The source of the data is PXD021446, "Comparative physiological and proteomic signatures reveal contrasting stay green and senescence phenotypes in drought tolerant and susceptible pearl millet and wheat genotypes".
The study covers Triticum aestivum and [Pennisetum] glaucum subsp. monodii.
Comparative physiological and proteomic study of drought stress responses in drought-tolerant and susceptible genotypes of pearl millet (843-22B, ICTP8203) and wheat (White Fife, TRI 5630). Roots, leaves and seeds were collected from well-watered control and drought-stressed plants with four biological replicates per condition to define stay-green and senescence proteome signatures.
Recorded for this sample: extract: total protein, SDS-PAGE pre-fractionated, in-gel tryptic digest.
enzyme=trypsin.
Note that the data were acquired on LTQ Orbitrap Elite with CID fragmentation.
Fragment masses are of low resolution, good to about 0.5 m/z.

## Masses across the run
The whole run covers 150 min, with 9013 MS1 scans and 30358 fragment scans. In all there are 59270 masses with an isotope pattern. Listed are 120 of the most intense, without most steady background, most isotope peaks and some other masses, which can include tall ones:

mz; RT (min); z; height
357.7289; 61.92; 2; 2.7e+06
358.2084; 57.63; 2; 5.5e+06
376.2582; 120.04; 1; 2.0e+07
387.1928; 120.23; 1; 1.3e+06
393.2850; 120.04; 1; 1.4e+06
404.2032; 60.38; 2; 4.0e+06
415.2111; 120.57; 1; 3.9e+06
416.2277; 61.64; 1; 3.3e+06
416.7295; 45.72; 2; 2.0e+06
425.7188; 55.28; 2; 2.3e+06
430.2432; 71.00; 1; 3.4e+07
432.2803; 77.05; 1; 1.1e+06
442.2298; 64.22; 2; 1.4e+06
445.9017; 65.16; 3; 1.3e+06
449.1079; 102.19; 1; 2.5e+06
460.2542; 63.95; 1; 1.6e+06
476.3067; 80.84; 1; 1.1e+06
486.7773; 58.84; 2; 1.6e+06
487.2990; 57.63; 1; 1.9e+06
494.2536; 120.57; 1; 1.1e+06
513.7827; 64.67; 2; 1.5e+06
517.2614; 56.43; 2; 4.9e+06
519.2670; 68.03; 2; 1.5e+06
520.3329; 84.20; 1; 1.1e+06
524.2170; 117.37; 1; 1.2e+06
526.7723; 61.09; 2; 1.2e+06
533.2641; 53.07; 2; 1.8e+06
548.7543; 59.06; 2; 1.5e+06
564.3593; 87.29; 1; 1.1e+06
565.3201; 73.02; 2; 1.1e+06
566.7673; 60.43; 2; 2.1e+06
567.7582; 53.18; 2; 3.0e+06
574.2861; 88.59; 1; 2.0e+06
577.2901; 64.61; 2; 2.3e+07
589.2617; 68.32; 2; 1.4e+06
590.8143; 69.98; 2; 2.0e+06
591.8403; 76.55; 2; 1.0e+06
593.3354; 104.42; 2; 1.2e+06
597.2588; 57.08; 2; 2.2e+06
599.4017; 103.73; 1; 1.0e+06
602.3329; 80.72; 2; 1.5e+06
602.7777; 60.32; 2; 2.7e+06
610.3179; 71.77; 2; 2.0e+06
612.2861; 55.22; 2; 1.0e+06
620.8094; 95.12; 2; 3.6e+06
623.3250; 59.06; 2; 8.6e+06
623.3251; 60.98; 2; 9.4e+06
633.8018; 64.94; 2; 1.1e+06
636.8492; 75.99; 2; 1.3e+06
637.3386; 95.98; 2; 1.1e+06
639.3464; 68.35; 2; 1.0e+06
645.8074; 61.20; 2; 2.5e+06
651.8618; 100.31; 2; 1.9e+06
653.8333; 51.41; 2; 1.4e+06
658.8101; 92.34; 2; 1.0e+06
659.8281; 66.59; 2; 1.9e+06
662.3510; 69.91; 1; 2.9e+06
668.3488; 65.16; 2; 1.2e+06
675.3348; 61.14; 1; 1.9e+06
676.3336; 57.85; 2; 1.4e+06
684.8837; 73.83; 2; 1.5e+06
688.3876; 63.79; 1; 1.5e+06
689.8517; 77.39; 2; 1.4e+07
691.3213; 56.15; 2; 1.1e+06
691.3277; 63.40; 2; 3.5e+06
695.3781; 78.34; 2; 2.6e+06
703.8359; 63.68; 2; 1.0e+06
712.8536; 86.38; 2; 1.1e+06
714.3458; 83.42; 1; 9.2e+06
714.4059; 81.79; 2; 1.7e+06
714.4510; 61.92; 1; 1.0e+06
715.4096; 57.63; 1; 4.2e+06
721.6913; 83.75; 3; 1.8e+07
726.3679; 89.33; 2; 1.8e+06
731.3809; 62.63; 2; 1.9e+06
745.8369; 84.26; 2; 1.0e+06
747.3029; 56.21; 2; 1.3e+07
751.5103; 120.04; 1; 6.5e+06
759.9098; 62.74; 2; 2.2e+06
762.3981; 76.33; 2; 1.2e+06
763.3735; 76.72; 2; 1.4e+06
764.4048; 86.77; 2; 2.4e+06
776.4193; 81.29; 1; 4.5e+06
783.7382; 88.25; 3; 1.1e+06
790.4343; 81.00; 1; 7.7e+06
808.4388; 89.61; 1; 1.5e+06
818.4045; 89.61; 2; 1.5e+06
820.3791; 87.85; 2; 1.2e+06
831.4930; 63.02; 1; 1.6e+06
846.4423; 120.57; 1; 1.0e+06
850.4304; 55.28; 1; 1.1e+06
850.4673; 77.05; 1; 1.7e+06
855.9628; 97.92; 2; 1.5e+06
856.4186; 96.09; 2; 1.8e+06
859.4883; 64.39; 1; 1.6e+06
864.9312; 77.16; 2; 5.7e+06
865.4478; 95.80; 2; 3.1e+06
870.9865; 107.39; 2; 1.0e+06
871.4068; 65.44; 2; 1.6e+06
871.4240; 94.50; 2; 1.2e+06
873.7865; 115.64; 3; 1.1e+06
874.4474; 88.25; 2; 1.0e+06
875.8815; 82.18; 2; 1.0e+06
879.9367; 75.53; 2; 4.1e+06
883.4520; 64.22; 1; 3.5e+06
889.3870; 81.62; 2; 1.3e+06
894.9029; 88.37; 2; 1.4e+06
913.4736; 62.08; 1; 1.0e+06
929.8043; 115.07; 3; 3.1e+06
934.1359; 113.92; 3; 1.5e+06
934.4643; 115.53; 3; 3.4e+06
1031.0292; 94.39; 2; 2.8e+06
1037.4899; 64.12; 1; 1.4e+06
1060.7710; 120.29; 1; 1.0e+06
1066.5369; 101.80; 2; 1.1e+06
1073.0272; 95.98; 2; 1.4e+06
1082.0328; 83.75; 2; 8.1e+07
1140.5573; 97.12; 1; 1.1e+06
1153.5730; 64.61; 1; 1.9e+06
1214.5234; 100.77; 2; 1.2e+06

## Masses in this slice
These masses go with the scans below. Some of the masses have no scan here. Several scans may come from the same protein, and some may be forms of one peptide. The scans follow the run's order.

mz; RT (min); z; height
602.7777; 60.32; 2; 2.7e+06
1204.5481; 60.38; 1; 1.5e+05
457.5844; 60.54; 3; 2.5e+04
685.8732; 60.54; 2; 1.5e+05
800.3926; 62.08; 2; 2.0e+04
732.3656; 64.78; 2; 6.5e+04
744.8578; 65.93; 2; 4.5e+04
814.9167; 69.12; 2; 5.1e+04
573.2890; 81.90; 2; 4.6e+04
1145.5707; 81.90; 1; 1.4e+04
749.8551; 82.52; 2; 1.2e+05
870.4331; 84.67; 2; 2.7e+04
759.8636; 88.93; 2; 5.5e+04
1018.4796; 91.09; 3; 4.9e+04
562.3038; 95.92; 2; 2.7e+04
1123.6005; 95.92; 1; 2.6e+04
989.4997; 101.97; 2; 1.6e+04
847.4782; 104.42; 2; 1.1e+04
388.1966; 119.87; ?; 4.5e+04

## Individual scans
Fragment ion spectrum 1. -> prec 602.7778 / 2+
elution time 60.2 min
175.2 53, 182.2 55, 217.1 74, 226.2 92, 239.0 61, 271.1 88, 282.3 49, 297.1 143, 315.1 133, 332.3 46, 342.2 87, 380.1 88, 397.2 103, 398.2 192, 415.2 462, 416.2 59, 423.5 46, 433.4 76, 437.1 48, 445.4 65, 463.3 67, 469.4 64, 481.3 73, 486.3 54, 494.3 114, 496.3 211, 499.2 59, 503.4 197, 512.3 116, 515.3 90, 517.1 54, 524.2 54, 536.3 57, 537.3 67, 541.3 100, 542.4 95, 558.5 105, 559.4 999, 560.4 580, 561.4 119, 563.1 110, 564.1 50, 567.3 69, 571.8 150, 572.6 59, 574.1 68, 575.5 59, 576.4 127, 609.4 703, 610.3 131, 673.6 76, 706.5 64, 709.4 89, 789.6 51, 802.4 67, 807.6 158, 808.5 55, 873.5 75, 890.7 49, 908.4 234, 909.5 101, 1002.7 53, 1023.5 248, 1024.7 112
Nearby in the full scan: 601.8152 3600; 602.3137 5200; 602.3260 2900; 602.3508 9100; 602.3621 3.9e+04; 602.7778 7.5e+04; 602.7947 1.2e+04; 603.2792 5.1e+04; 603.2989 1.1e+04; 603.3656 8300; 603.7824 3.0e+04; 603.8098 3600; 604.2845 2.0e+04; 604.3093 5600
Likeliest peptide: THEQLPTTDY
Probability correct: 99%
Lower-ranked matches: -
Marked peaks:
175.2 53 ?, 182.2 55 y1, 217.1 74 ?, 226.2 92 ?, 239.0 61 ?, 271.1 88 ?, 282.3 49 ?, 297.1 143 y2, 315.1 133 ?, 332.3 46 ?, 342.2 87 ?, 380.1 88 ?, 397.2 103 ?, 398.2 192 y3, 415.2 462 ?, 416.2 59 ?, 423.5 46 ?, 433.4 76 ?, 437.1 48 ?, 445.4 65 ?, 463.3 67 ?, 469.4 64 ?, 481.3 73 y4-H2O, 486.3 54 ?, 494.3 114 ?, 496.3 211 b4, 499.2 59 y4, 503.4 197 ?, 512.3 116 b9 2+, 515.3 90 ?, 517.1 54 ?, 524.2 54 ?, 536.3 57 ?, 537.3 67 ?, 541.3 100 ?, 542.4 95 ?, 558.5 105 ?, 559.4 999 ?, 560.4 580 ?, 561.4 119 ?, 563.1 110 ?, 564.1 50 ?, 567.3 69 ?, 571.8 150 ?, 572.6 59 ?, 574.1 68 ?, 575.5 59 ?, 576.4 127 ?, 609.4 703 b5, 610.3 131 b5 13C, 673.6 76 ?, 706.5 64 b6, 709.4 89 y6, 789.6 51 ?, 802.4 67 ?, 807.6 158 b7, 808.5 55 b7 13C, 873.5 75 ?, 890.7 49 ?, 908.4 234 b8, 909.5 101 b8 13C, 1002.7 53 ?, 1023.5 248 b9, 1024.7 112 b9 13C

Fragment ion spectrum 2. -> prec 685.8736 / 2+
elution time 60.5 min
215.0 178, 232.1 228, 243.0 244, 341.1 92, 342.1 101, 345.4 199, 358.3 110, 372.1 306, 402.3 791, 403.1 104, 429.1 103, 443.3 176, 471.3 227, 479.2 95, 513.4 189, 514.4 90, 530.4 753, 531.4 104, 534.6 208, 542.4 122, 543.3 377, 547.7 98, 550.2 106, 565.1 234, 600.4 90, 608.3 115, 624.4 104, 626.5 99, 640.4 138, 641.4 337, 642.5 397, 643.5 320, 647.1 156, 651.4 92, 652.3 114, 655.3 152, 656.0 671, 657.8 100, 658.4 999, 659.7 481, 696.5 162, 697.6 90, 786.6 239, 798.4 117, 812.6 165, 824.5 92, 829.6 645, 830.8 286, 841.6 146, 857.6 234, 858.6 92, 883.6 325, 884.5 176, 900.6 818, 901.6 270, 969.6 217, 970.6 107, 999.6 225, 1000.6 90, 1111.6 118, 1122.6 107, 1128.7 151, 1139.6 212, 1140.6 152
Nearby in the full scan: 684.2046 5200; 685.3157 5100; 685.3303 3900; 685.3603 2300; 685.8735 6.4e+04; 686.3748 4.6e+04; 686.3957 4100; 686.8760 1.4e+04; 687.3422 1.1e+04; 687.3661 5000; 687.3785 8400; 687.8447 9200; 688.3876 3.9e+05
Likeliest peptide: LEEVAK[+43.0058]QQGLGR
Probability correct: 90%
Lower-ranked matches: -
Marked peaks:
215.0 178 ?, 232.1 228 y2, 243.0 244 b2, 341.1 92 ?, 342.1 101 ?, 345.4 199 ?, 358.3 110 ?, 372.1 306 b3, 402.3 791 y4, 403.1 104 y4 13C, 429.1 103 ?, 443.3 176 a4, 471.3 227 b4, 479.2 95 ?, 513.4 189 y5-NH3, 514.4 90 ?, 530.4 753 y5, 531.4 104 y5 13C, 534.6 208 ?, 542.4 122 b5, 543.3 377 ?, 547.7 98 ?, 550.2 106 ?, 565.1 234 y10 2+, 600.4 90 ?, 608.3 115 ?, 624.4 104 ?, 626.5 99 ?, 640.4 138 ?, 641.4 337 y6-NH3, 642.5 397 ?, 643.5 320 ?, 647.1 156 ?, 651.4 92 ?, 652.3 114 ?, 655.3 152 ?, 656.0 671 ?, 657.8 100 ?, 658.4 999 y6, 659.7 481 ?, 696.5 162 ?, 697.6 90 ?, 786.6 239 ?, 798.4 117 ?, 812.6 165 ?, 824.5 92 b7-NH3, 829.6 645 y7, 830.8 286 ?, 841.6 146 b7, 857.6 234 ?, 858.6 92 ?, 883.6 325 ?, 884.5 176 ?, 900.6 818 y8, 901.6 270 y8 13C, 969.6 217 b8, 970.6 107 b8 13C, 999.6 225 y9, 1000.6 90 y9 13C, 1111.6 118 y10-NH3 or a10, 1122.6 107 b10-NH3, 1128.7 151 y10, 1139.6 212 b10, 1140.6 152 b10 13C

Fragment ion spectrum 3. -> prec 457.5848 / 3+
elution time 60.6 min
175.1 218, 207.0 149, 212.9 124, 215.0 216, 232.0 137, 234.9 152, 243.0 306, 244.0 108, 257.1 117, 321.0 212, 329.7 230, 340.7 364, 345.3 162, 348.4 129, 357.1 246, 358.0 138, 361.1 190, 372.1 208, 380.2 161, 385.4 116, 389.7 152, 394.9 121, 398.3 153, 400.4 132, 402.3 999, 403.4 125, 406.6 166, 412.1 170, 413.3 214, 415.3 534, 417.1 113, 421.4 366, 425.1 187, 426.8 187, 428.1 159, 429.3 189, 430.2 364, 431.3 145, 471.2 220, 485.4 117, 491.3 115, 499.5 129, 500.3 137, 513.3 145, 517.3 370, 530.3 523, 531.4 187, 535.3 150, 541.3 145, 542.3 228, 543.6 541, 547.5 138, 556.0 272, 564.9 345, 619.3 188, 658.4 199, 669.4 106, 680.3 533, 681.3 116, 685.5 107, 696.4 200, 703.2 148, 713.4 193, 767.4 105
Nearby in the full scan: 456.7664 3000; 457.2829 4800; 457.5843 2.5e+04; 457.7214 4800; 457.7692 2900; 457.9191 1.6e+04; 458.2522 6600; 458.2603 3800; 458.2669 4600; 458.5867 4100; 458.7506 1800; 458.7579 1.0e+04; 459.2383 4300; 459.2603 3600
Same neutral mass as scan 2, in a different charge state and at about the same time. Shared peaks include scan 2's b2, b3, b4, b5, y4, y5, y6 and y10 2+.
Likeliest peptide: LEEVAK[+43.0058]QQGLGR
Probability correct: 90%
Lower-ranked matches: -
Marked peaks:
175.1 218 y1, 207.0 149 ?, 212.9 124 ?, 215.0 216 ?, 232.0 137 ?, 234.9 152 ?, 243.0 306 b2, 244.0 108 ?, 257.1 117 ?, 321.0 212 ?, 329.7 230 y6 2+, 340.7 364 ?, 345.3 162 y3, 348.4 129 ?, 357.1 246 ?, 358.0 138 ?, 361.1 190 ?, 372.1 208 b3, 380.2 161 ?, 385.4 116 ?, 389.7 152 ?, 394.9 121 ?, 398.3 153 ?, 400.4 132 ?, 402.3 999 y4, 403.4 125 y4 13C, 406.6 166 ?, 412.1 170 ?, 413.3 214 ?, 415.3 534 y7 2+, 417.1 113 ?, 421.4 366 b7 2+, 425.1 187 ?, 426.8 187 ?, 428.1 159 ?, 429.3 189 ?, 430.2 364 ?, 431.3 145 ?, 471.2 220 b4, 485.4 117 b8 2+, 491.3 115 ?, 499.5 129 ?, 500.3 137 y9 2+, 513.3 145 y5-NH3, 517.3 370 ?, 530.3 523 y5, 531.4 187 y5 13C, 535.3 150 ?, 541.3 145 ?, 542.3 228 b5, 543.6 541 ?, 547.5 138 ?, 556.0 272 ?, 564.9 345 y10 2+, 619.3 188 ?, 658.4 199 y6, 669.4 106 ?, 680.3 533 ?, 681.3 116 ?, 685.5 107 ?, 696.4 200 ?, 703.2 148 ?, 713.4 193 b6, 767.4 105 ?

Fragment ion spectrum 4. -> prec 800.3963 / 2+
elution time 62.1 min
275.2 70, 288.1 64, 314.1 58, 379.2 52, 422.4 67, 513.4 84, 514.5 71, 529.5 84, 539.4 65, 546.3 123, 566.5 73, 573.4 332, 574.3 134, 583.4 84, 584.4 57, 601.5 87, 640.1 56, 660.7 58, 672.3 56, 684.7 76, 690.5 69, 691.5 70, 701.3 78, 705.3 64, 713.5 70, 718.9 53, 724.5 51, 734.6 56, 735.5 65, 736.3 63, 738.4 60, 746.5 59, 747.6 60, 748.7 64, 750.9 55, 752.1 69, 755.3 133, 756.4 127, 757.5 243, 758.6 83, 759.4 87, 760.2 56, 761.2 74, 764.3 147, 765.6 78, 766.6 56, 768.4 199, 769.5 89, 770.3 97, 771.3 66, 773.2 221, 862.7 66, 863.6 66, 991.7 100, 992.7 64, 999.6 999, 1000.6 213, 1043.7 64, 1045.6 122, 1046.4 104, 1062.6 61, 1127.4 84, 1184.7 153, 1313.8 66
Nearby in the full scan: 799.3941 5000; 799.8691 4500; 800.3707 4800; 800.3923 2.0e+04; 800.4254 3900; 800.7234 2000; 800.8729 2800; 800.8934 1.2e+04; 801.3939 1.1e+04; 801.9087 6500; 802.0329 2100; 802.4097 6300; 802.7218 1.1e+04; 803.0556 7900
Likeliest peptide: TWQGQPENIEAAQK
Probability correct: 90%
Lower-ranked matches: -
Marked peaks:
275.2 70 y2, 288.1 64 b2, 314.1 58 ?, 379.2 52 ?, 422.4 67 ?, 513.4 84 ?, 514.5 71 ?, 529.5 84 ?, 539.4 65 ?, 546.3 123 y5, 566.5 73 ?, 573.4 332 a5, 574.3 134 ?, 583.4 84 b5-H2O, 584.4 57 ?, 601.5 87 b5, 640.1 56 ?, 660.7 58 ?, 672.3 56 ?, 684.7 76 ?, 690.5 69 ?, 691.5 70 ?, 701.3 78 ?, 705.3 64 ?, 713.5 70 ?, 718.9 53 ?, 724.5 51 ?, 734.6 56 ?, 735.5 65 ?, 736.3 63 ?, 738.4 60 ?, 746.5 59 ?, 747.6 60 ?, 748.7 64 ?, 750.9 55 ?, 752.1 69 ?, 755.3 133 y7-H2O, 756.4 127 ?, 757.5 243 ?, 758.6 83 ?, 759.4 87 ?, 760.2 56 ?, 761.2 74 ?, 764.3 147 ?, 765.6 78 ?, 766.6 56 ?, 768.4 199 ?, 769.5 89 ?, 770.3 97 ?, 771.3 66 ?, 773.2 221 y7, 862.7 66 ?, 863.6 66 ?, 991.7 100 ?, 992.7 64 ?, 999.6 999 y9, 1000.6 213 y9 13C, 1043.7 64 ?, 1045.6 122 ?, 1046.4 104 ?, 1062.6 61 ?, 1127.4 84 y10, 1184.7 153 y11, 1313.8 66 ?

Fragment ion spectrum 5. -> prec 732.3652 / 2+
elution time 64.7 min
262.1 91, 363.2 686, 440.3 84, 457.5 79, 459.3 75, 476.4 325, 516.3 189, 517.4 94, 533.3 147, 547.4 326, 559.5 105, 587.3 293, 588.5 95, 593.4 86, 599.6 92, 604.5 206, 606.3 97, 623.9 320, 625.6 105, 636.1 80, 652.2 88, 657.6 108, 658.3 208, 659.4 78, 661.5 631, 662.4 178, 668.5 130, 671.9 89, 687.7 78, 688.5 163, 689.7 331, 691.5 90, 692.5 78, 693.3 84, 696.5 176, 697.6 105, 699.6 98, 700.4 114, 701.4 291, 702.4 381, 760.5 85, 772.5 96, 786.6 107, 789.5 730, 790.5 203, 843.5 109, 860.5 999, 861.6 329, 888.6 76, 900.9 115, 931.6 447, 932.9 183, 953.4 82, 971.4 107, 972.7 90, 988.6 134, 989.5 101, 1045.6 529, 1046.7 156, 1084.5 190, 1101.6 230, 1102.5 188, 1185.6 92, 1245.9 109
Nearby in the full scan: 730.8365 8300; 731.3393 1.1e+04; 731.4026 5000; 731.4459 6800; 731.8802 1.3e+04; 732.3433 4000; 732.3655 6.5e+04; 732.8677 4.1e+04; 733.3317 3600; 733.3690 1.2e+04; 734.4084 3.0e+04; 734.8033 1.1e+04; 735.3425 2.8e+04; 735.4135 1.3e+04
Likeliest peptide: AFAENAAQNAITSR
Probability correct: 99%
Lower-ranked matches: -
Marked peaks:
262.1 91 ?, 363.2 686 y3, 440.3 84 ?, 457.5 79 y9-H2O 2+, 459.3 75 y4-NH3, 476.4 325 y4, 516.3 189 b5-NH3, 517.4 94 ?, 533.3 147 b5, 547.4 326 y5, 559.5 105 ?, 587.3 293 b6-NH3, 588.5 95 b6-NH3 13C, 593.4 86 ?, 599.6 92 ?, 604.5 206 b6, 606.3 97 ?, 623.9 320 ?, 625.6 105 ?, 636.1 80 ?, 652.2 88 ?, 657.6 108 ?, 658.3 208 b7-NH3, 659.4 78 b7-NH3 13C, 661.5 631 y6, 662.4 178 y6 13C, 668.5 130 ?, 671.9 89 ?, 687.7 78 ?, 688.5 163 ?, 689.7 331 ?, 691.5 90 ?, 692.5 78 ?, 693.3 84 ?, 696.5 176 ?, 697.6 105 ?, 699.6 98 ?, 700.4 114 ?, 701.4 291 ?, 702.4 381 ?, 760.5 85 ?, 772.5 96 y7-NH3, 786.6 107 ?, 789.5 730 y7, 790.5 203 y7 13C, 843.5 109 y8-NH3, 860.5 999 y8, 861.6 329 y8 13C, 888.6 76 ?, 900.9 115 ?, 931.6 447 y9, 932.9 183 ?, 953.4 82 ?, 971.4 107 ?, 972.7 90 ?, 988.6 134 b10, 989.5 101 b10 13C, 1045.6 529 y10, 1046.7 156 y10 13C, 1084.5 190 b11-NH3, 1101.6 230 b11, 1102.5 188 b11 13C, 1185.6 92 b12-NH3, 1245.9 109 y12

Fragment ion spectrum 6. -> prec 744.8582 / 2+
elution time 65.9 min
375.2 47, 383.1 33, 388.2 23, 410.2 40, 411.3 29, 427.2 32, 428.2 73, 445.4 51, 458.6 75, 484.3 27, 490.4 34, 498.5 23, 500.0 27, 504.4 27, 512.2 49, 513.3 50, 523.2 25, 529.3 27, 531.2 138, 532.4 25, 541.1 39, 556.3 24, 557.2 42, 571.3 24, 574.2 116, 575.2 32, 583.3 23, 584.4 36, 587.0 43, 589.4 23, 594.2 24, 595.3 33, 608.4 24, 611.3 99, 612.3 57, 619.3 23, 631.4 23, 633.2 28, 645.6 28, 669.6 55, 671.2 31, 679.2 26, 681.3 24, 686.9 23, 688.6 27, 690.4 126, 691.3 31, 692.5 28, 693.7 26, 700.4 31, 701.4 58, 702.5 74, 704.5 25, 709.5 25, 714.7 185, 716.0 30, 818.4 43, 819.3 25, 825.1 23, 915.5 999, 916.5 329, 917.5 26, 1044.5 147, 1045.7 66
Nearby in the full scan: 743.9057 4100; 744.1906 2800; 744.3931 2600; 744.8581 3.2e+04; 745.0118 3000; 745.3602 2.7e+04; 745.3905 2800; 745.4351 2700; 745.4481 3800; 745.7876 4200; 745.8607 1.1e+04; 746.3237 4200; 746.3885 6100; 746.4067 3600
Likeliest peptide: WSK[+43.0058]EPGAAEDSIR
Probability correct: 80%
Lower-ranked matches: [+43.0058]-WSKEPGAAEDSIR - 10%
Marked peaks under the best match:
375.2 47 y3, 383.1 33 ?, 388.2 23 ?, 410.2 40 ?, 411.3 29 ?, 427.2 32 b3-H2O, 428.2 73 b3-NH3, 445.4 51 ?, 458.6 75 ?, 484.3 27 ?, 490.4 34 y4, 498.5 23 ?, 500.0 27 ?, 504.4 27 ?, 512.2 49 ?, 513.3 50 ?, 523.2 25 ?, 529.3 27 ?, 531.2 138 ?, 532.4 25 ?, 541.1 39 ?, 556.3 24 b4-H2O, 557.2 42 b4-NH3, 571.3 24 ?, 574.2 116 b4, 575.2 32 b4 13C, 583.3 23 ?, 584.4 36 ?, 587.0 43 ?, 589.4 23 ?, 594.2 24 ?, 595.3 33 ?, 608.4 24 ?, 611.3 99 ?, 612.3 57 ?, 619.3 23 y5, 631.4 23 ?, 633.2 28 ?, 645.6 28 ?, 669.6 55 ?, 671.2 31 ?, 679.2 26 ?, 681.3 24 ?, 686.9 23 ?, 688.6 27 ?, 690.4 126 y6, 691.3 31 y6 13C, 692.5 28 ?, 693.7 26 ?, 700.4 31 ?, 701.4 58 ?, 702.5 74 ?, 704.5 25 ?, 709.5 25 ?, 714.7 185 ?, 716.0 30 ?, 818.4 43 y8, 819.3 25 y8 13C, 825.1 23 ?, 915.5 999 y9, 916.5 329 y9 13C, 917.5 26 ?, 1044.5 147 y10, 1045.7 66 y10 13C

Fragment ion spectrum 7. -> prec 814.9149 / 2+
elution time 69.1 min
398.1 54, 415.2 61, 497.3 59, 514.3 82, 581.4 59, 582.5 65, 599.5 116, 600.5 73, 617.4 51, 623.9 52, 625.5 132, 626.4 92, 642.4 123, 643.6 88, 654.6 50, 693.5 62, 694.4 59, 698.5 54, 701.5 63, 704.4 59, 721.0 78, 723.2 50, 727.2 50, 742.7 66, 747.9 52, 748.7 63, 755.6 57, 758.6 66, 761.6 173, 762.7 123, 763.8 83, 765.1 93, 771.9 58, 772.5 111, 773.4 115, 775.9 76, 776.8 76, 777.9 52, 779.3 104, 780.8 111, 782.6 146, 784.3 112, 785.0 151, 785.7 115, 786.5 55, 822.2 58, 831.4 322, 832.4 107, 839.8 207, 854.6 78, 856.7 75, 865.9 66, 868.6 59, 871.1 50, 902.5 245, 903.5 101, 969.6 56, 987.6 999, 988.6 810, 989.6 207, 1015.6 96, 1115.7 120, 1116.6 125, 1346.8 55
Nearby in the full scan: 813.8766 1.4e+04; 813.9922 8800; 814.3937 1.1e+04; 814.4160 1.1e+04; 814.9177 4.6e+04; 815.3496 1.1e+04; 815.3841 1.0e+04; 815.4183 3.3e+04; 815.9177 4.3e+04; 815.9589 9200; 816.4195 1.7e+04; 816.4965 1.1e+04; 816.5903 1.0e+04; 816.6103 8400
Likeliest peptide: NIDK[+43.0058]QPEGSSILER
Probability correct: 90%
Lower-ranked matches: -
Marked peaks:
398.1 54 ?, 415.2 61 ?, 497.3 59 b4-NH3, 514.3 82 b4, 581.4 59 ?, 582.5 65 ?, 599.5 116 y5-H2O, 600.5 73 ?, 617.4 51 y5, 623.9 52 ?, 625.5 132 b5-NH3, 626.4 92 ?, 642.4 123 b5, 643.6 88 ?, 654.6 50 ?, 693.5 62 ?, 694.4 59 ?, 698.5 54 ?, 701.5 63 y12 2+, 704.4 59 y6, 721.0 78 ?, 723.2 50 ?, 727.2 50 ?, 742.7 66 ?, 747.9 52 ?, 748.7 63 ?, 755.6 57 ?, 758.6 66 ?, 761.6 173 y7, 762.7 123 ?, 763.8 83 ?, 765.1 93 ?, 771.9 58 ?, 772.5 111 ?, 773.4 115 ?, 775.9 76 ?, 776.8 76 ?, 777.9 52 ?, 779.3 104 ?, 780.8 111 ?, 782.6 146 ?, 784.3 112 ?, 785.0 151 ?, 785.7 115 ?, 786.5 55 ?, 822.2 58 ?, 831.4 322 ?, 832.4 107 ?, 839.8 207 ?, 854.6 78 ?, 856.7 75 ?, 865.9 66 ?, 868.6 59 b7, 871.1 50 ?, 902.5 245 ?, 903.5 101 ?, 969.6 56 y9-H2O, 987.6 999 y9, 988.6 810 ?, 989.6 207 ?, 1015.6 96 ?, 1115.7 120 y10, 1116.6 125 ?, 1346.8 55 ?

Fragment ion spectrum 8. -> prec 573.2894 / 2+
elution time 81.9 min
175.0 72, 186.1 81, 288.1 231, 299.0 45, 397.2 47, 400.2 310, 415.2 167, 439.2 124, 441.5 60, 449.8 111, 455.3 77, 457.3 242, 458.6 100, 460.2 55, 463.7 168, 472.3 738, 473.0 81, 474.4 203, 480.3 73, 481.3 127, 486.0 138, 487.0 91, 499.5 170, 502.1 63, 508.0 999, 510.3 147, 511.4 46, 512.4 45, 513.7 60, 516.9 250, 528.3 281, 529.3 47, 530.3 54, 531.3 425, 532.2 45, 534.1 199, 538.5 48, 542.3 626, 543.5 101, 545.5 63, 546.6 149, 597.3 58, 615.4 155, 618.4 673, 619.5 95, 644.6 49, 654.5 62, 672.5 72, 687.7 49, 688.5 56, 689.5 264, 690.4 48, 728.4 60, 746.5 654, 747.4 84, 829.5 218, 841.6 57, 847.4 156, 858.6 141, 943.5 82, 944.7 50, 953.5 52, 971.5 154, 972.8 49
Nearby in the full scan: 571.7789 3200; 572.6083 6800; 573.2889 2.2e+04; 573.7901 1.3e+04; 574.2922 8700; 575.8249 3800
Likeliest peptide: [+42.0106]-AANTGASGWLR
Probability correct: 99%
Lower-ranked matches: -
Marked peaks:
175.0 72 ?, 186.1 81 ?, 288.1 231 y2, 299.0 45 ?, 397.2 47 ?, 400.2 310 b4, 415.2 167 ?, 439.2 124 b5-H2O, 441.5 60 ?, 449.8 111 ?, 455.3 77 ?, 457.3 242 b5, 458.6 100 ?, 460.2 55 ?, 463.7 168 ?, 472.3 738 y9-H2O 2+, 473.0 81 ?, 474.4 203 y3, 480.3 73 ?, 481.3 127 y9 2+, 486.0 138 ?, 487.0 91 ?, 499.5 170 ?, 502.1 63 ?, 508.0 999 y10-H2O 2+, 510.3 147 b6-H2O, 511.4 46 ?, 512.4 45 ?, 513.7 60 ?, 516.9 250 y10 2+, 528.3 281 b6, 529.3 47 b6 13C, 530.3 54 ?, 531.3 425 y4, 532.2 45 y4 13C, 534.1 199 ?, 538.5 48 ?, 542.3 626 ?, 543.5 101 ?, 545.5 63 ?, 546.6 149 ?, 597.3 58 b7-H2O, 615.4 155 b7, 618.4 673 y5, 619.5 95 y5 13C, 644.6 49 ?, 654.5 62 b8-H2O, 672.5 72 ?, 687.7 49 ?, 688.5 56 ?, 689.5 264 y6, 690.4 48 y6 13C, 728.4 60 y7-H2O, 746.5 654 y7, 747.4 84 y7 13C, 829.5 218 y8-H2O, 841.6 57 ?, 847.4 156 y8, 858.6 141 ?, 943.5 82 y9-H2O or a10, 944.7 50 ?, 953.5 52 b10-H2O, 971.5 154 b10, 972.8 49 ?

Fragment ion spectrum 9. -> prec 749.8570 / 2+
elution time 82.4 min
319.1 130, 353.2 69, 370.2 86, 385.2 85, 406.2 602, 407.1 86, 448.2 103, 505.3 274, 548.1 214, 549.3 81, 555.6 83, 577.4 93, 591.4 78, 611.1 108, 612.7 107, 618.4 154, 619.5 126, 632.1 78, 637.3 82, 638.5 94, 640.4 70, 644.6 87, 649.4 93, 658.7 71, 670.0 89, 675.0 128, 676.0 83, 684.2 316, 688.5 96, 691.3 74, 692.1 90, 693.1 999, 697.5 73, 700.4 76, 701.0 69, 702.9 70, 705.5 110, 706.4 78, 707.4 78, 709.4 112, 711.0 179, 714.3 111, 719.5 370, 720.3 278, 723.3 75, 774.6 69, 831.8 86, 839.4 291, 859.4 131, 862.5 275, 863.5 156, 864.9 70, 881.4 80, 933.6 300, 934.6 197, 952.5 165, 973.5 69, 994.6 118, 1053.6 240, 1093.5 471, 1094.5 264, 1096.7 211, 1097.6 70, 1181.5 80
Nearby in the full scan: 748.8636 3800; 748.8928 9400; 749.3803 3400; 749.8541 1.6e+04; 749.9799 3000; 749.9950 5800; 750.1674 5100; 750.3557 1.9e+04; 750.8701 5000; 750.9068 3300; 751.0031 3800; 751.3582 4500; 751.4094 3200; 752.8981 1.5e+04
Likeliest peptide: [+43.0058]-ASGGSYADELVSTAK
Probability correct: 80%
Lower-ranked matches: something else - 20%
Marked peaks:
319.1 130 y3, 353.2 69 ?, 370.2 86 ?, 385.2 85 b5-H2O, 406.2 602 y4, 407.1 86 y4 13C, 448.2 103 ?, 505.3 274 y5, 548.1 214 b6-H2O, 549.3 81 b6-H2O 13C, 555.6 83 ?, 577.4 93 ?, 591.4 78 ?, 611.1 108 ?, 612.7 107 ?, 618.4 154 y6, 619.5 126 ?, 632.1 78 ?, 637.3 82 b7, 638.5 94 ?, 640.4 70 y13-H2O 2+, 644.6 87 ?, 649.4 93 y13 2+, 658.7 71 ?, 670.0 89 ?, 675.0 128 ?, 676.0 83 ?, 684.2 316 ?, 688.5 96 ?, 691.3 74 ?, 692.1 90 ?, 693.1 999 y14 2+, 697.5 73 ?, 700.4 76 ?, 701.0 69 ?, 702.9 70 ?, 705.5 110 ?, 706.4 78 ?, 707.4 78 ?, 709.4 112 ?, 711.0 179 ?, 714.3 111 ?, 719.5 370 ?, 720.3 278 ?, 723.3 75 ?, 774.6 69 ?, 831.8 86 ?, 839.4 291 ?, 859.4 131 ?, 862.5 275 y8, 863.5 156 y8 13C, 864.9 70 ?, 881.4 80 b9, 933.6 300 y9, 934.6 197 y9 13C, 952.5 165 ?, 973.5 69 ?, 994.6 118 b10, 1053.6 240 ?, 1093.5 471 b11, 1094.5 264 b11 13C, 1096.7 211 y10, 1097.6 70 y10 13C, 1181.5 80 ?

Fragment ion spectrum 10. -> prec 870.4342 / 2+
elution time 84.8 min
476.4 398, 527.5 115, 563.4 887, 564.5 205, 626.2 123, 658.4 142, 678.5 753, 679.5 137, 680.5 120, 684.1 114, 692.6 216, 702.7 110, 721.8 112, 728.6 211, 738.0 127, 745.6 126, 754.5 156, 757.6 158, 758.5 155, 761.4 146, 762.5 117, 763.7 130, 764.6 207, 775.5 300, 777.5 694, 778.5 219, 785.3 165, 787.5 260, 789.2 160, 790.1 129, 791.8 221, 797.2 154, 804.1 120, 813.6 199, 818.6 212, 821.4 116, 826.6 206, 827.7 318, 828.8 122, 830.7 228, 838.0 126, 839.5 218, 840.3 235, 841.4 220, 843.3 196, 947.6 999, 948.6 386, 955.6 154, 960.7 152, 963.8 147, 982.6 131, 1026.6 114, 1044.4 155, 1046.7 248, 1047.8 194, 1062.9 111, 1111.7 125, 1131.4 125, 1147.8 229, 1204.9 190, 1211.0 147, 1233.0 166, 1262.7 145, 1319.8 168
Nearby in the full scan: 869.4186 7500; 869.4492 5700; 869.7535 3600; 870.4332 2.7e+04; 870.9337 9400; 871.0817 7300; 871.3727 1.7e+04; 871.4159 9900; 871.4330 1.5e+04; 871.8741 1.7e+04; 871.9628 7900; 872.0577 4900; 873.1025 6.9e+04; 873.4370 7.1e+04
Likeliest peptide: FTTAGDTVVAVDSPFGR
Probability correct: 99%
Lower-ranked matches: -
Marked peaks:
476.4 398 y4, 527.5 115 ?, 563.4 887 y5, 564.5 205 y5 13C, 626.2 123 ?, 658.4 142 ?, 678.5 753 y6, 679.5 137 y6 13C, 680.5 120 ?, 684.1 114 ?, 692.6 216 ?, 702.7 110 ?, 721.8 112 ?, 728.6 211 ?, 738.0 127 ?, 745.6 126 ?, 754.5 156 ?, 757.6 158 ?, 758.5 155 ?, 761.4 146 ?, 762.5 117 ?, 763.7 130 ?, 764.6 207 ?, 775.5 300 b8-H2O, 777.5 694 y7, 778.5 219 y7 13C, 785.3 165 ?, 787.5 260 ?, 789.2 160 ?, 790.1 129 ?, 791.8 221 ?, 797.2 154 y16 2+, 804.1 120 ?, 813.6 199 ?, 818.6 212 ?, 821.4 116 ?, 826.6 206 ?, 827.7 318 ?, 828.8 122 ?, 830.7 228 ?, 838.0 126 ?, 839.5 218 ?, 840.3 235 ?, 841.4 220 ?, 843.3 196 ?, 947.6 999 y9, 948.6 386 y9 13C, 955.6 154 ?, 960.7 152 ?, 963.8 147 ?, 982.6 131 ?, 1026.6 114 ?, 1044.4 155 ?, 1046.7 248 y10, 1047.8 194 y10 13C, 1062.9 111 ?, 1111.7 125 ?, 1131.4 125 ?, 1147.8 229 y11, 1204.9 190 ?, 1211.0 147 ?, 1233.0 166 ?, 1262.7 145 y12, 1319.8 168 y13

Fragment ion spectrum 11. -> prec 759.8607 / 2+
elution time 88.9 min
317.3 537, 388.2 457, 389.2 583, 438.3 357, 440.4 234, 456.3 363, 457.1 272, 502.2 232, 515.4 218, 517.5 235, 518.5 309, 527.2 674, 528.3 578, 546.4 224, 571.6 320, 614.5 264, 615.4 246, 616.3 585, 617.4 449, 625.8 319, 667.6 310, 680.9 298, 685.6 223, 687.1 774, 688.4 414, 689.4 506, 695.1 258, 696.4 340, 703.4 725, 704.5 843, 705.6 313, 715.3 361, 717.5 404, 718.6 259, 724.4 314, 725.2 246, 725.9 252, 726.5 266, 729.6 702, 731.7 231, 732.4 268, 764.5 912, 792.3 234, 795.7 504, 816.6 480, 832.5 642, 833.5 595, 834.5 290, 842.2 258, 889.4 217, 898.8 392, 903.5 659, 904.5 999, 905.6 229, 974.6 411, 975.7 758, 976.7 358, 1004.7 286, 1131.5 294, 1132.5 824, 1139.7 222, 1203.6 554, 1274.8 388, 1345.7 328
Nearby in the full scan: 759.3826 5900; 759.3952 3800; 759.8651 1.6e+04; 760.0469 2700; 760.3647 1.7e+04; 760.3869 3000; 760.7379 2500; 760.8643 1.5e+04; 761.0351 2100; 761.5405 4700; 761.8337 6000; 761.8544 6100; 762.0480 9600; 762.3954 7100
Likeliest peptide: [+42.0106]-ASATTAAAEWEAAAR
Probability correct: 99%
Lower-ranked matches: -
Marked peaks:
317.3 537 y3, 388.2 457 y4, 389.2 583 ?, 438.3 357 ?, 440.4 234 ?, 456.3 363 b5-H2O, 457.1 272 ?, 502.2 232 ?, 515.4 218 ?, 517.5 235 y5, 518.5 309 ?, 527.2 674 ?, 528.3 578 ?, 546.4 224 ?, 571.6 320 ?, 614.5 264 ?, 615.4 246 ?, 616.3 585 b7, 617.4 449 ?, 625.8 319 ?, 667.6 310 ?, 680.9 298 ?, 685.6 223 ?, 687.1 774 ?, 688.4 414 ?, 689.4 506 ?, 695.1 258 ?, 696.4 340 ?, 703.4 725 y6, 704.5 843 ?, 705.6 313 ?, 715.3 361 ?, 717.5 404 ?, 718.6 259 ?, 724.4 314 ?, 725.2 246 ?, 725.9 252 ?, 726.5 266 ?, 729.6 702 ?, 731.7 231 ?, 732.4 268 ?, 764.5 912 ?, 792.3 234 ?, 795.7 504 ?, 816.6 480 b9, 832.5 642 y7, 833.5 595 ?, 834.5 290 ?, 842.2 258 ?, 889.4 217 ?, 898.8 392 ?, 903.5 659 y8, 904.5 999 ?, 905.6 229 ?, 974.6 411 y9, 975.7 758 ?, 976.7 358 ?, 1004.7 286 ?, 1131.5 294 b11, 1132.5 824 ?, 1139.7 222 ?, 1203.6 554 ?, 1274.8 388 ?, 1345.7 328 ?

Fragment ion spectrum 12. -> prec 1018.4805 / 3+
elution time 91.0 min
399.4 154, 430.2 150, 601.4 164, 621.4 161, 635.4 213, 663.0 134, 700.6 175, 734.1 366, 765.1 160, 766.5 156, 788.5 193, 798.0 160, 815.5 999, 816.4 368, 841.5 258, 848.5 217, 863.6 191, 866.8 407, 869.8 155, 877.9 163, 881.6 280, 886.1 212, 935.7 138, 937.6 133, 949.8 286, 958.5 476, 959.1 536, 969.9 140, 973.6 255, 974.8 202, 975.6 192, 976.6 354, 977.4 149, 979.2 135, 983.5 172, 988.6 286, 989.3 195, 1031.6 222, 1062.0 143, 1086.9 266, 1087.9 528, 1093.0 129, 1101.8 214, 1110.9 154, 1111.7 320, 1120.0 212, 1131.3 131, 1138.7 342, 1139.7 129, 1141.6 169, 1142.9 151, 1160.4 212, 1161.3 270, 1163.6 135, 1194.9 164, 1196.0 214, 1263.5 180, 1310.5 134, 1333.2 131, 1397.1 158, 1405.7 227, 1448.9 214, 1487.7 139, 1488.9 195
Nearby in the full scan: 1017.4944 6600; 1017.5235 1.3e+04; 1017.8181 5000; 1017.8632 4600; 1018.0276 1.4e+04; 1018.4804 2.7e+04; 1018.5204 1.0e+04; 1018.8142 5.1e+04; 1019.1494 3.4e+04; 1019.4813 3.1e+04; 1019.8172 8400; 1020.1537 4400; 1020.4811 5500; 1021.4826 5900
Likeliest peptide: VLDYGSVFLGSPSPADGDDTSSAPSTGTQPK
Probability correct: 90%
Lower-ranked matches: -
Marked peaks:
399.4 154 ?, 430.2 150 ?, 601.4 164 ?, 621.4 161 ?, 635.4 213 b6, 663.0 134 ?, 700.6 175 ?, 734.1 366 ?, 765.1 160 ?, 766.5 156 ?, 788.5 193 ?, 798.0 160 ?, 815.5 999 y8, 816.4 368 y8 13C, 841.5 258 ?, 848.5 217 ?, 863.6 191 ?, 866.8 407 y18 2+, 869.8 155 ?, 877.9 163 ?, 881.6 280 b8, 886.1 212 ?, 935.7 138 ?, 937.6 133 ?, 949.8 286 ?, 958.5 476 y20 2+, 959.1 536 ?, 969.9 140 ?, 973.6 255 y10, 974.8 202 ?, 975.6 192 ?, 976.6 354 b9-H2O, 977.4 149 b9-H2O 13C, 979.2 135 ?, 983.5 172 ?, 988.6 286 b20-H2O 2+, 989.3 195 ?, 1031.6 222 ?, 1062.0 143 ?, 1086.9 266 ?, 1087.9 528 ?, 1093.0 129 ?, 1101.8 214 ?, 1110.9 154 ?, 1111.7 320 ?, 1120.0 212 b23 2+, 1131.3 131 ?, 1138.7 342 b11, 1139.7 129 b11 13C, 1141.6 169 ?, 1142.9 151 ?, 1160.4 212 ?, 1161.3 270 ?, 1163.6 135 ?, 1194.9 164 ?, 1196.0 214 ?, 1263.5 180 ?, 1310.5 134 ?, 1333.2 131 ?, 1397.1 158 ?, 1405.7 227 b29 2+, 1448.9 214 ?, 1487.7 139 ?, 1488.9 195 ?

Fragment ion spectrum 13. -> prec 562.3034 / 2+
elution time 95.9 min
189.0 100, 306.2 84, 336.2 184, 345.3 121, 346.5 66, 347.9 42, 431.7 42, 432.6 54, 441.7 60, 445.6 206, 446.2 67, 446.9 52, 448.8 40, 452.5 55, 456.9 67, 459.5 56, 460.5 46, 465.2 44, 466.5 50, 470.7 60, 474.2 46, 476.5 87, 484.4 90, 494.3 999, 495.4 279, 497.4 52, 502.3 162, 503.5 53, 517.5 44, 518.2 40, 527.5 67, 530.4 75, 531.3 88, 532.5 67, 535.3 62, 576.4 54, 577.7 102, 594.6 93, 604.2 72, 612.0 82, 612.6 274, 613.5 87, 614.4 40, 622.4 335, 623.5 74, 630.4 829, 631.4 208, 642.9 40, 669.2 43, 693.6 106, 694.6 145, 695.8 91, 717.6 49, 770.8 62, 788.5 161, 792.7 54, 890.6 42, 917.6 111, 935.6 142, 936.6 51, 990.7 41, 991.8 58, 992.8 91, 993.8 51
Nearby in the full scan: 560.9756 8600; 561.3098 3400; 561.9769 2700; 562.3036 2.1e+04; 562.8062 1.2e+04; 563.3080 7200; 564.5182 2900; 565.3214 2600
Likeliest peptide: ITSSLQSAFGI
Probability correct: 99%
Lower-ranked matches: -
Marked peaks:
189.0 100 ?, 306.2 84 ?, 336.2 184 y3, 345.3 121 ?, 346.5 66 ?, 347.9 42 ?, 431.7 42 ?, 432.6 54 ?, 441.7 60 ?, 445.6 206 ?, 446.2 67 ?, 446.9 52 ?, 448.8 40 ?, 452.5 55 ?, 456.9 67 ?, 459.5 56 ?, 460.5 46 ?, 465.2 44 ?, 466.5 50 ?, 470.7 60 ?, 474.2 46 ?, 476.5 87 ?, 484.4 90 b5-H2O, 494.3 999 y5, 495.4 279 y5 13C, 497.4 52 ?, 502.3 162 b5, 503.5 53 ?, 517.5 44 ?, 518.2 40 ?, 527.5 67 ?, 530.4 75 ?, 531.3 88 ?, 532.5 67 ?, 535.3 62 ?, 576.4 54 ?, 577.7 102 ?, 594.6 93 ?, 604.2 72 ?, 612.0 82 ?, 612.6 274 ?, 613.5 87 ?, 614.4 40 ?, 622.4 335 y6, 623.5 74 y6 13C, 630.4 829 b6, 631.4 208 b6 13C, 642.9 40 ?, 669.2 43 ?, 693.6 106 ?, 694.6 145 ?, 695.8 91 ?, 717.6 49 ?, 770.8 62 ?, 788.5 161 b8, 792.7 54 ?, 890.6 42 ?, 917.6 111 b9-H2O, 935.6 142 b9, 936.6 51 b9 13C, 990.7 41 ?, 991.8 58 ?, 992.8 91 ?, 993.8 51 ?

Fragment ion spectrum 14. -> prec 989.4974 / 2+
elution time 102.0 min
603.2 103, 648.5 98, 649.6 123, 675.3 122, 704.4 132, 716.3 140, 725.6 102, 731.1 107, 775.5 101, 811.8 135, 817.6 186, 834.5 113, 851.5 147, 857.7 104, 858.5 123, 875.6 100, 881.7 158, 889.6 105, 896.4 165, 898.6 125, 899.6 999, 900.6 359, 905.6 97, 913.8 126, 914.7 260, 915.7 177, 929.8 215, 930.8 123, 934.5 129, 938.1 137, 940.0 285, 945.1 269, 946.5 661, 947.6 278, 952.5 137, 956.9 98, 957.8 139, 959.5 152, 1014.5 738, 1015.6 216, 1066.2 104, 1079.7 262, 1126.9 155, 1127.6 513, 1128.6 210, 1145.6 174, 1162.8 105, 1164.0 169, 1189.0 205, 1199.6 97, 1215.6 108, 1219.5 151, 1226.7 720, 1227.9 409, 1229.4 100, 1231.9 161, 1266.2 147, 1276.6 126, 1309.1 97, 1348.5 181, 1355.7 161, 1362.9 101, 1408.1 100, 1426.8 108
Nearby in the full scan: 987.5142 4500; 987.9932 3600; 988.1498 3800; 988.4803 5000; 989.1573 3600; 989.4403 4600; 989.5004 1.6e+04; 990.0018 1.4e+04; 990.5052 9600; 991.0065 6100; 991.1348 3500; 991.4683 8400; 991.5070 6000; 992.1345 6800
Likeliest peptide: ESYGDSIVIDPWGTVIAR
Probability correct: 90%
Lower-ranked matches: -
Marked peaks:
603.2 103 ?, 648.5 98 ?, 649.6 123 ?, 675.3 122 ?, 704.4 132 ?, 716.3 140 ?, 725.6 102 ?, 731.1 107 ?, 775.5 101 ?, 811.8 135 ?, 817.6 186 ?, 834.5 113 ?, 851.5 147 b8, 857.7 104 ?, 858.5 123 ?, 875.6 100 ?, 881.7 158 ?, 889.6 105 ?, 896.4 165 ?, 898.6 125 ?, 899.6 999 y8, 900.6 359 y8 13C, 905.6 97 ?, 913.8 126 ?, 914.7 260 ?, 915.7 177 ?, 929.8 215 ?, 930.8 123 ?, 934.5 129 ?, 938.1 137 ?, 940.0 285 ?, 945.1 269 ?, 946.5 661 b9-H2O, 947.6 278 b9-H2O 13C, 952.5 137 ?, 956.9 98 ?, 957.8 139 ?, 959.5 152 ?, 1014.5 738 y9, 1015.6 216 y9 13C, 1066.2 104 ?, 1079.7 262 b10, 1126.9 155 ?, 1127.6 513 y10, 1128.6 210 y10 13C, 1145.6 174 ?, 1162.8 105 ?, 1164.0 169 ?, 1189.0 205 ?, 1199.6 97 ?, 1215.6 108 ?, 1219.5 151 ?, 1226.7 720 y11, 1227.9 409 y11 13C, 1229.4 100 ?, 1231.9 161 ?, 1266.2 147 ?, 1276.6 126 ?, 1309.1 97 ?, 1348.5 181 ?, 1355.7 161 ?, 1362.9 101 ?, 1408.1 100 ?, 1426.8 108 y13

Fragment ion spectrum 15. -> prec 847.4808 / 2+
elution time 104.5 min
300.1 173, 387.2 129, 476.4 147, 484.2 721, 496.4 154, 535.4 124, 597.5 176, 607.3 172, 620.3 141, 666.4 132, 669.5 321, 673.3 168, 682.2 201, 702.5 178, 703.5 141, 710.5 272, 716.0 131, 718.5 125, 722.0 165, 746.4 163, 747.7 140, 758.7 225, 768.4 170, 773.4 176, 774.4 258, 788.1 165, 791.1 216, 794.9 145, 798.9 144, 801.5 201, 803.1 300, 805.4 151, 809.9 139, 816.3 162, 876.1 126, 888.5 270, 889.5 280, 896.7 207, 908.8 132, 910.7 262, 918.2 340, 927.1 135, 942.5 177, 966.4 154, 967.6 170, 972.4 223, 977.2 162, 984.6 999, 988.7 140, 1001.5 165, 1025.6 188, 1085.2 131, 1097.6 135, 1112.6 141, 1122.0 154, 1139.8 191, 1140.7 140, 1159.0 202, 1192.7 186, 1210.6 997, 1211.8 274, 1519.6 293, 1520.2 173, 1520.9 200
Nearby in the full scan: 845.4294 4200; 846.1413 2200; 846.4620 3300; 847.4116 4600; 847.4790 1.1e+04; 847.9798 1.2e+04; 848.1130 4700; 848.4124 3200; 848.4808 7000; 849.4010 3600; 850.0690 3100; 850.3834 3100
Likeliest peptide: ADLLALLGEENAPVLR
Probability correct: 99%
Lower-ranked matches: -
Marked peaks:
300.1 173 b3, 387.2 129 y3, 476.4 147 ?, 484.2 721 b5 or y4, 496.4 154 ?, 535.4 124 ?, 597.5 176 b6, 607.3 172 ?, 620.3 141 ?, 666.4 132 ?, 669.5 321 y6, 673.3 168 ?, 682.2 201 ?, 702.5 178 ?, 703.5 141 ?, 710.5 272 b7, 716.0 131 ?, 718.5 125 ?, 722.0 165 ?, 746.4 163 ?, 747.7 140 ?, 758.7 225 ?, 768.4 170 ?, 773.4 176 ?, 774.4 258 ?, 788.1 165 ?, 791.1 216 ?, 794.9 145 ?, 798.9 144 ?, 801.5 201 ?, 803.1 300 y15-H2O 2+, 805.4 151 ?, 809.9 139 ?, 816.3 162 ?, 876.1 126 ?, 888.5 270 ?, 889.5 280 ?, 896.7 207 b9, 908.8 132 ?, 910.7 262 ?, 918.2 340 ?, 927.1 135 ?, 942.5 177 ?, 966.4 154 y9-H2O, 967.6 170 ?, 972.4 223 ?, 977.2 162 ?, 984.6 999 y9, 988.7 140 ?, 1001.5 165 ?, 1025.6 188 b10, 1085.2 131 ?, 1097.6 135 y10, 1112.6 141 ?, 1122.0 154 ?, 1139.8 191 b11, 1140.7 140 b11 13C, 1159.0 202 ?, 1192.7 186 b12-H2O or y11-H2O, 1210.6 997 y11, 1211.8 274 ?, 1519.6 293 ?, 1520.2 173 ?, 1520.9 200 ?

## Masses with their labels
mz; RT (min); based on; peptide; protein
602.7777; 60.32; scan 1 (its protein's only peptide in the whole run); THEQLPTTDY; Gamma-type tonoplast intrinsic protein (A0A9R1K9I5) (rests on one peptide)
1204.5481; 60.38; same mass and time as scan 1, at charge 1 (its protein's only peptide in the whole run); THEQLPTTDY; Gamma-type tonoplast intrinsic protein (A0A9R1K9I5) (rests on one peptide)
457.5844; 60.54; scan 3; LEEVAK[+43.0058]QQGLGR; Ribonuclease (W5EB84)
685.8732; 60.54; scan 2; LEEVAK[+43.0058]QQGLGR; Ribonuclease (W5EB84)
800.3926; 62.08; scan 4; TWQGQPENIEAAQK; FBA3
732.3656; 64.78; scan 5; AFAENAAQNAITSR; Golgi apparatus membrane protein TVP23 (A0A9R1IPY0)
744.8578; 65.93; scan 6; WSK[+43.0058]EPGAAEDSIR (site uncertain); Ribonuclease (W5EB84)
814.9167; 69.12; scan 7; NIDK[+43.0058]QPEGSSILER; Lysosomal Pro-X carboxypeptidase (A0A9R1F8S1)
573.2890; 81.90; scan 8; [+42.0106]-AANTGASGWLR; Ribonuclease (W5EB84)
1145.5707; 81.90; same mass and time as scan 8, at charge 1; [+42.0106]-AANTGASGWLR; Ribonuclease (W5EB84)
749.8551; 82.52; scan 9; [+43.0058]-ASGGSYADELVSTAK (uncertain); FBA3, if the peptide is right
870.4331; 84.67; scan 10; FTTAGDTVVAVDSPFGR; CN hydrolase domain-containing protein (A0A3B6LIV5)
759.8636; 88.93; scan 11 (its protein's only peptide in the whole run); [+42.0106]-ASATTAAAEWEAAAR; Metaxin (A0A3B6TLH3) (rests on one peptide)
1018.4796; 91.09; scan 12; VLDYGSVFLGSPSPADGDDTSSAPSTGTQPK; Ribonuclease (W5EB84)
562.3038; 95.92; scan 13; ITSSLQSAFGI; Golgi apparatus membrane protein TVP23 (A0A9R1IPY0)
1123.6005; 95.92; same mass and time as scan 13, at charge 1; ITSSLQSAFGI; Golgi apparatus membrane protein TVP23 (A0A9R1IPY0)
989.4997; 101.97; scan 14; ESYGDSIVIDPWGTVIAR; CN hydrolase domain-containing protein (A0A3B6LIV5)
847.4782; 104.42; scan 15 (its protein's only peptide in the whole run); ADLLALLGEENAPVLR; Malonyl-CoA decarboxylase C-terminal domain-containing protein (A0A9R1HGD0) (rests on one peptide)
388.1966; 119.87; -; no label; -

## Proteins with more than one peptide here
- Scans 2, 3, 6, 8 and 12: 4 peptides of Ribonuclease (LOC123087230, W5EB84, Triticum aestivum). These scans cover residues 2-12, 134-158 and 480-510 of its 989 residues.
- Scans 5 and 13: 2 peptides of Golgi apparatus membrane protein TVP23 (CFC21_005962, A0A9R1IPY0, Triticum aestivum). These scans cover residues 162-186 of its 186 residues.
- Scans 10 and 14: 2 peptides of CN hydrolase domain-containing protein (A0A3B6LIV5, Triticum aestivum). These scans cover residues 193-209 and 280-297 of its 340 residues.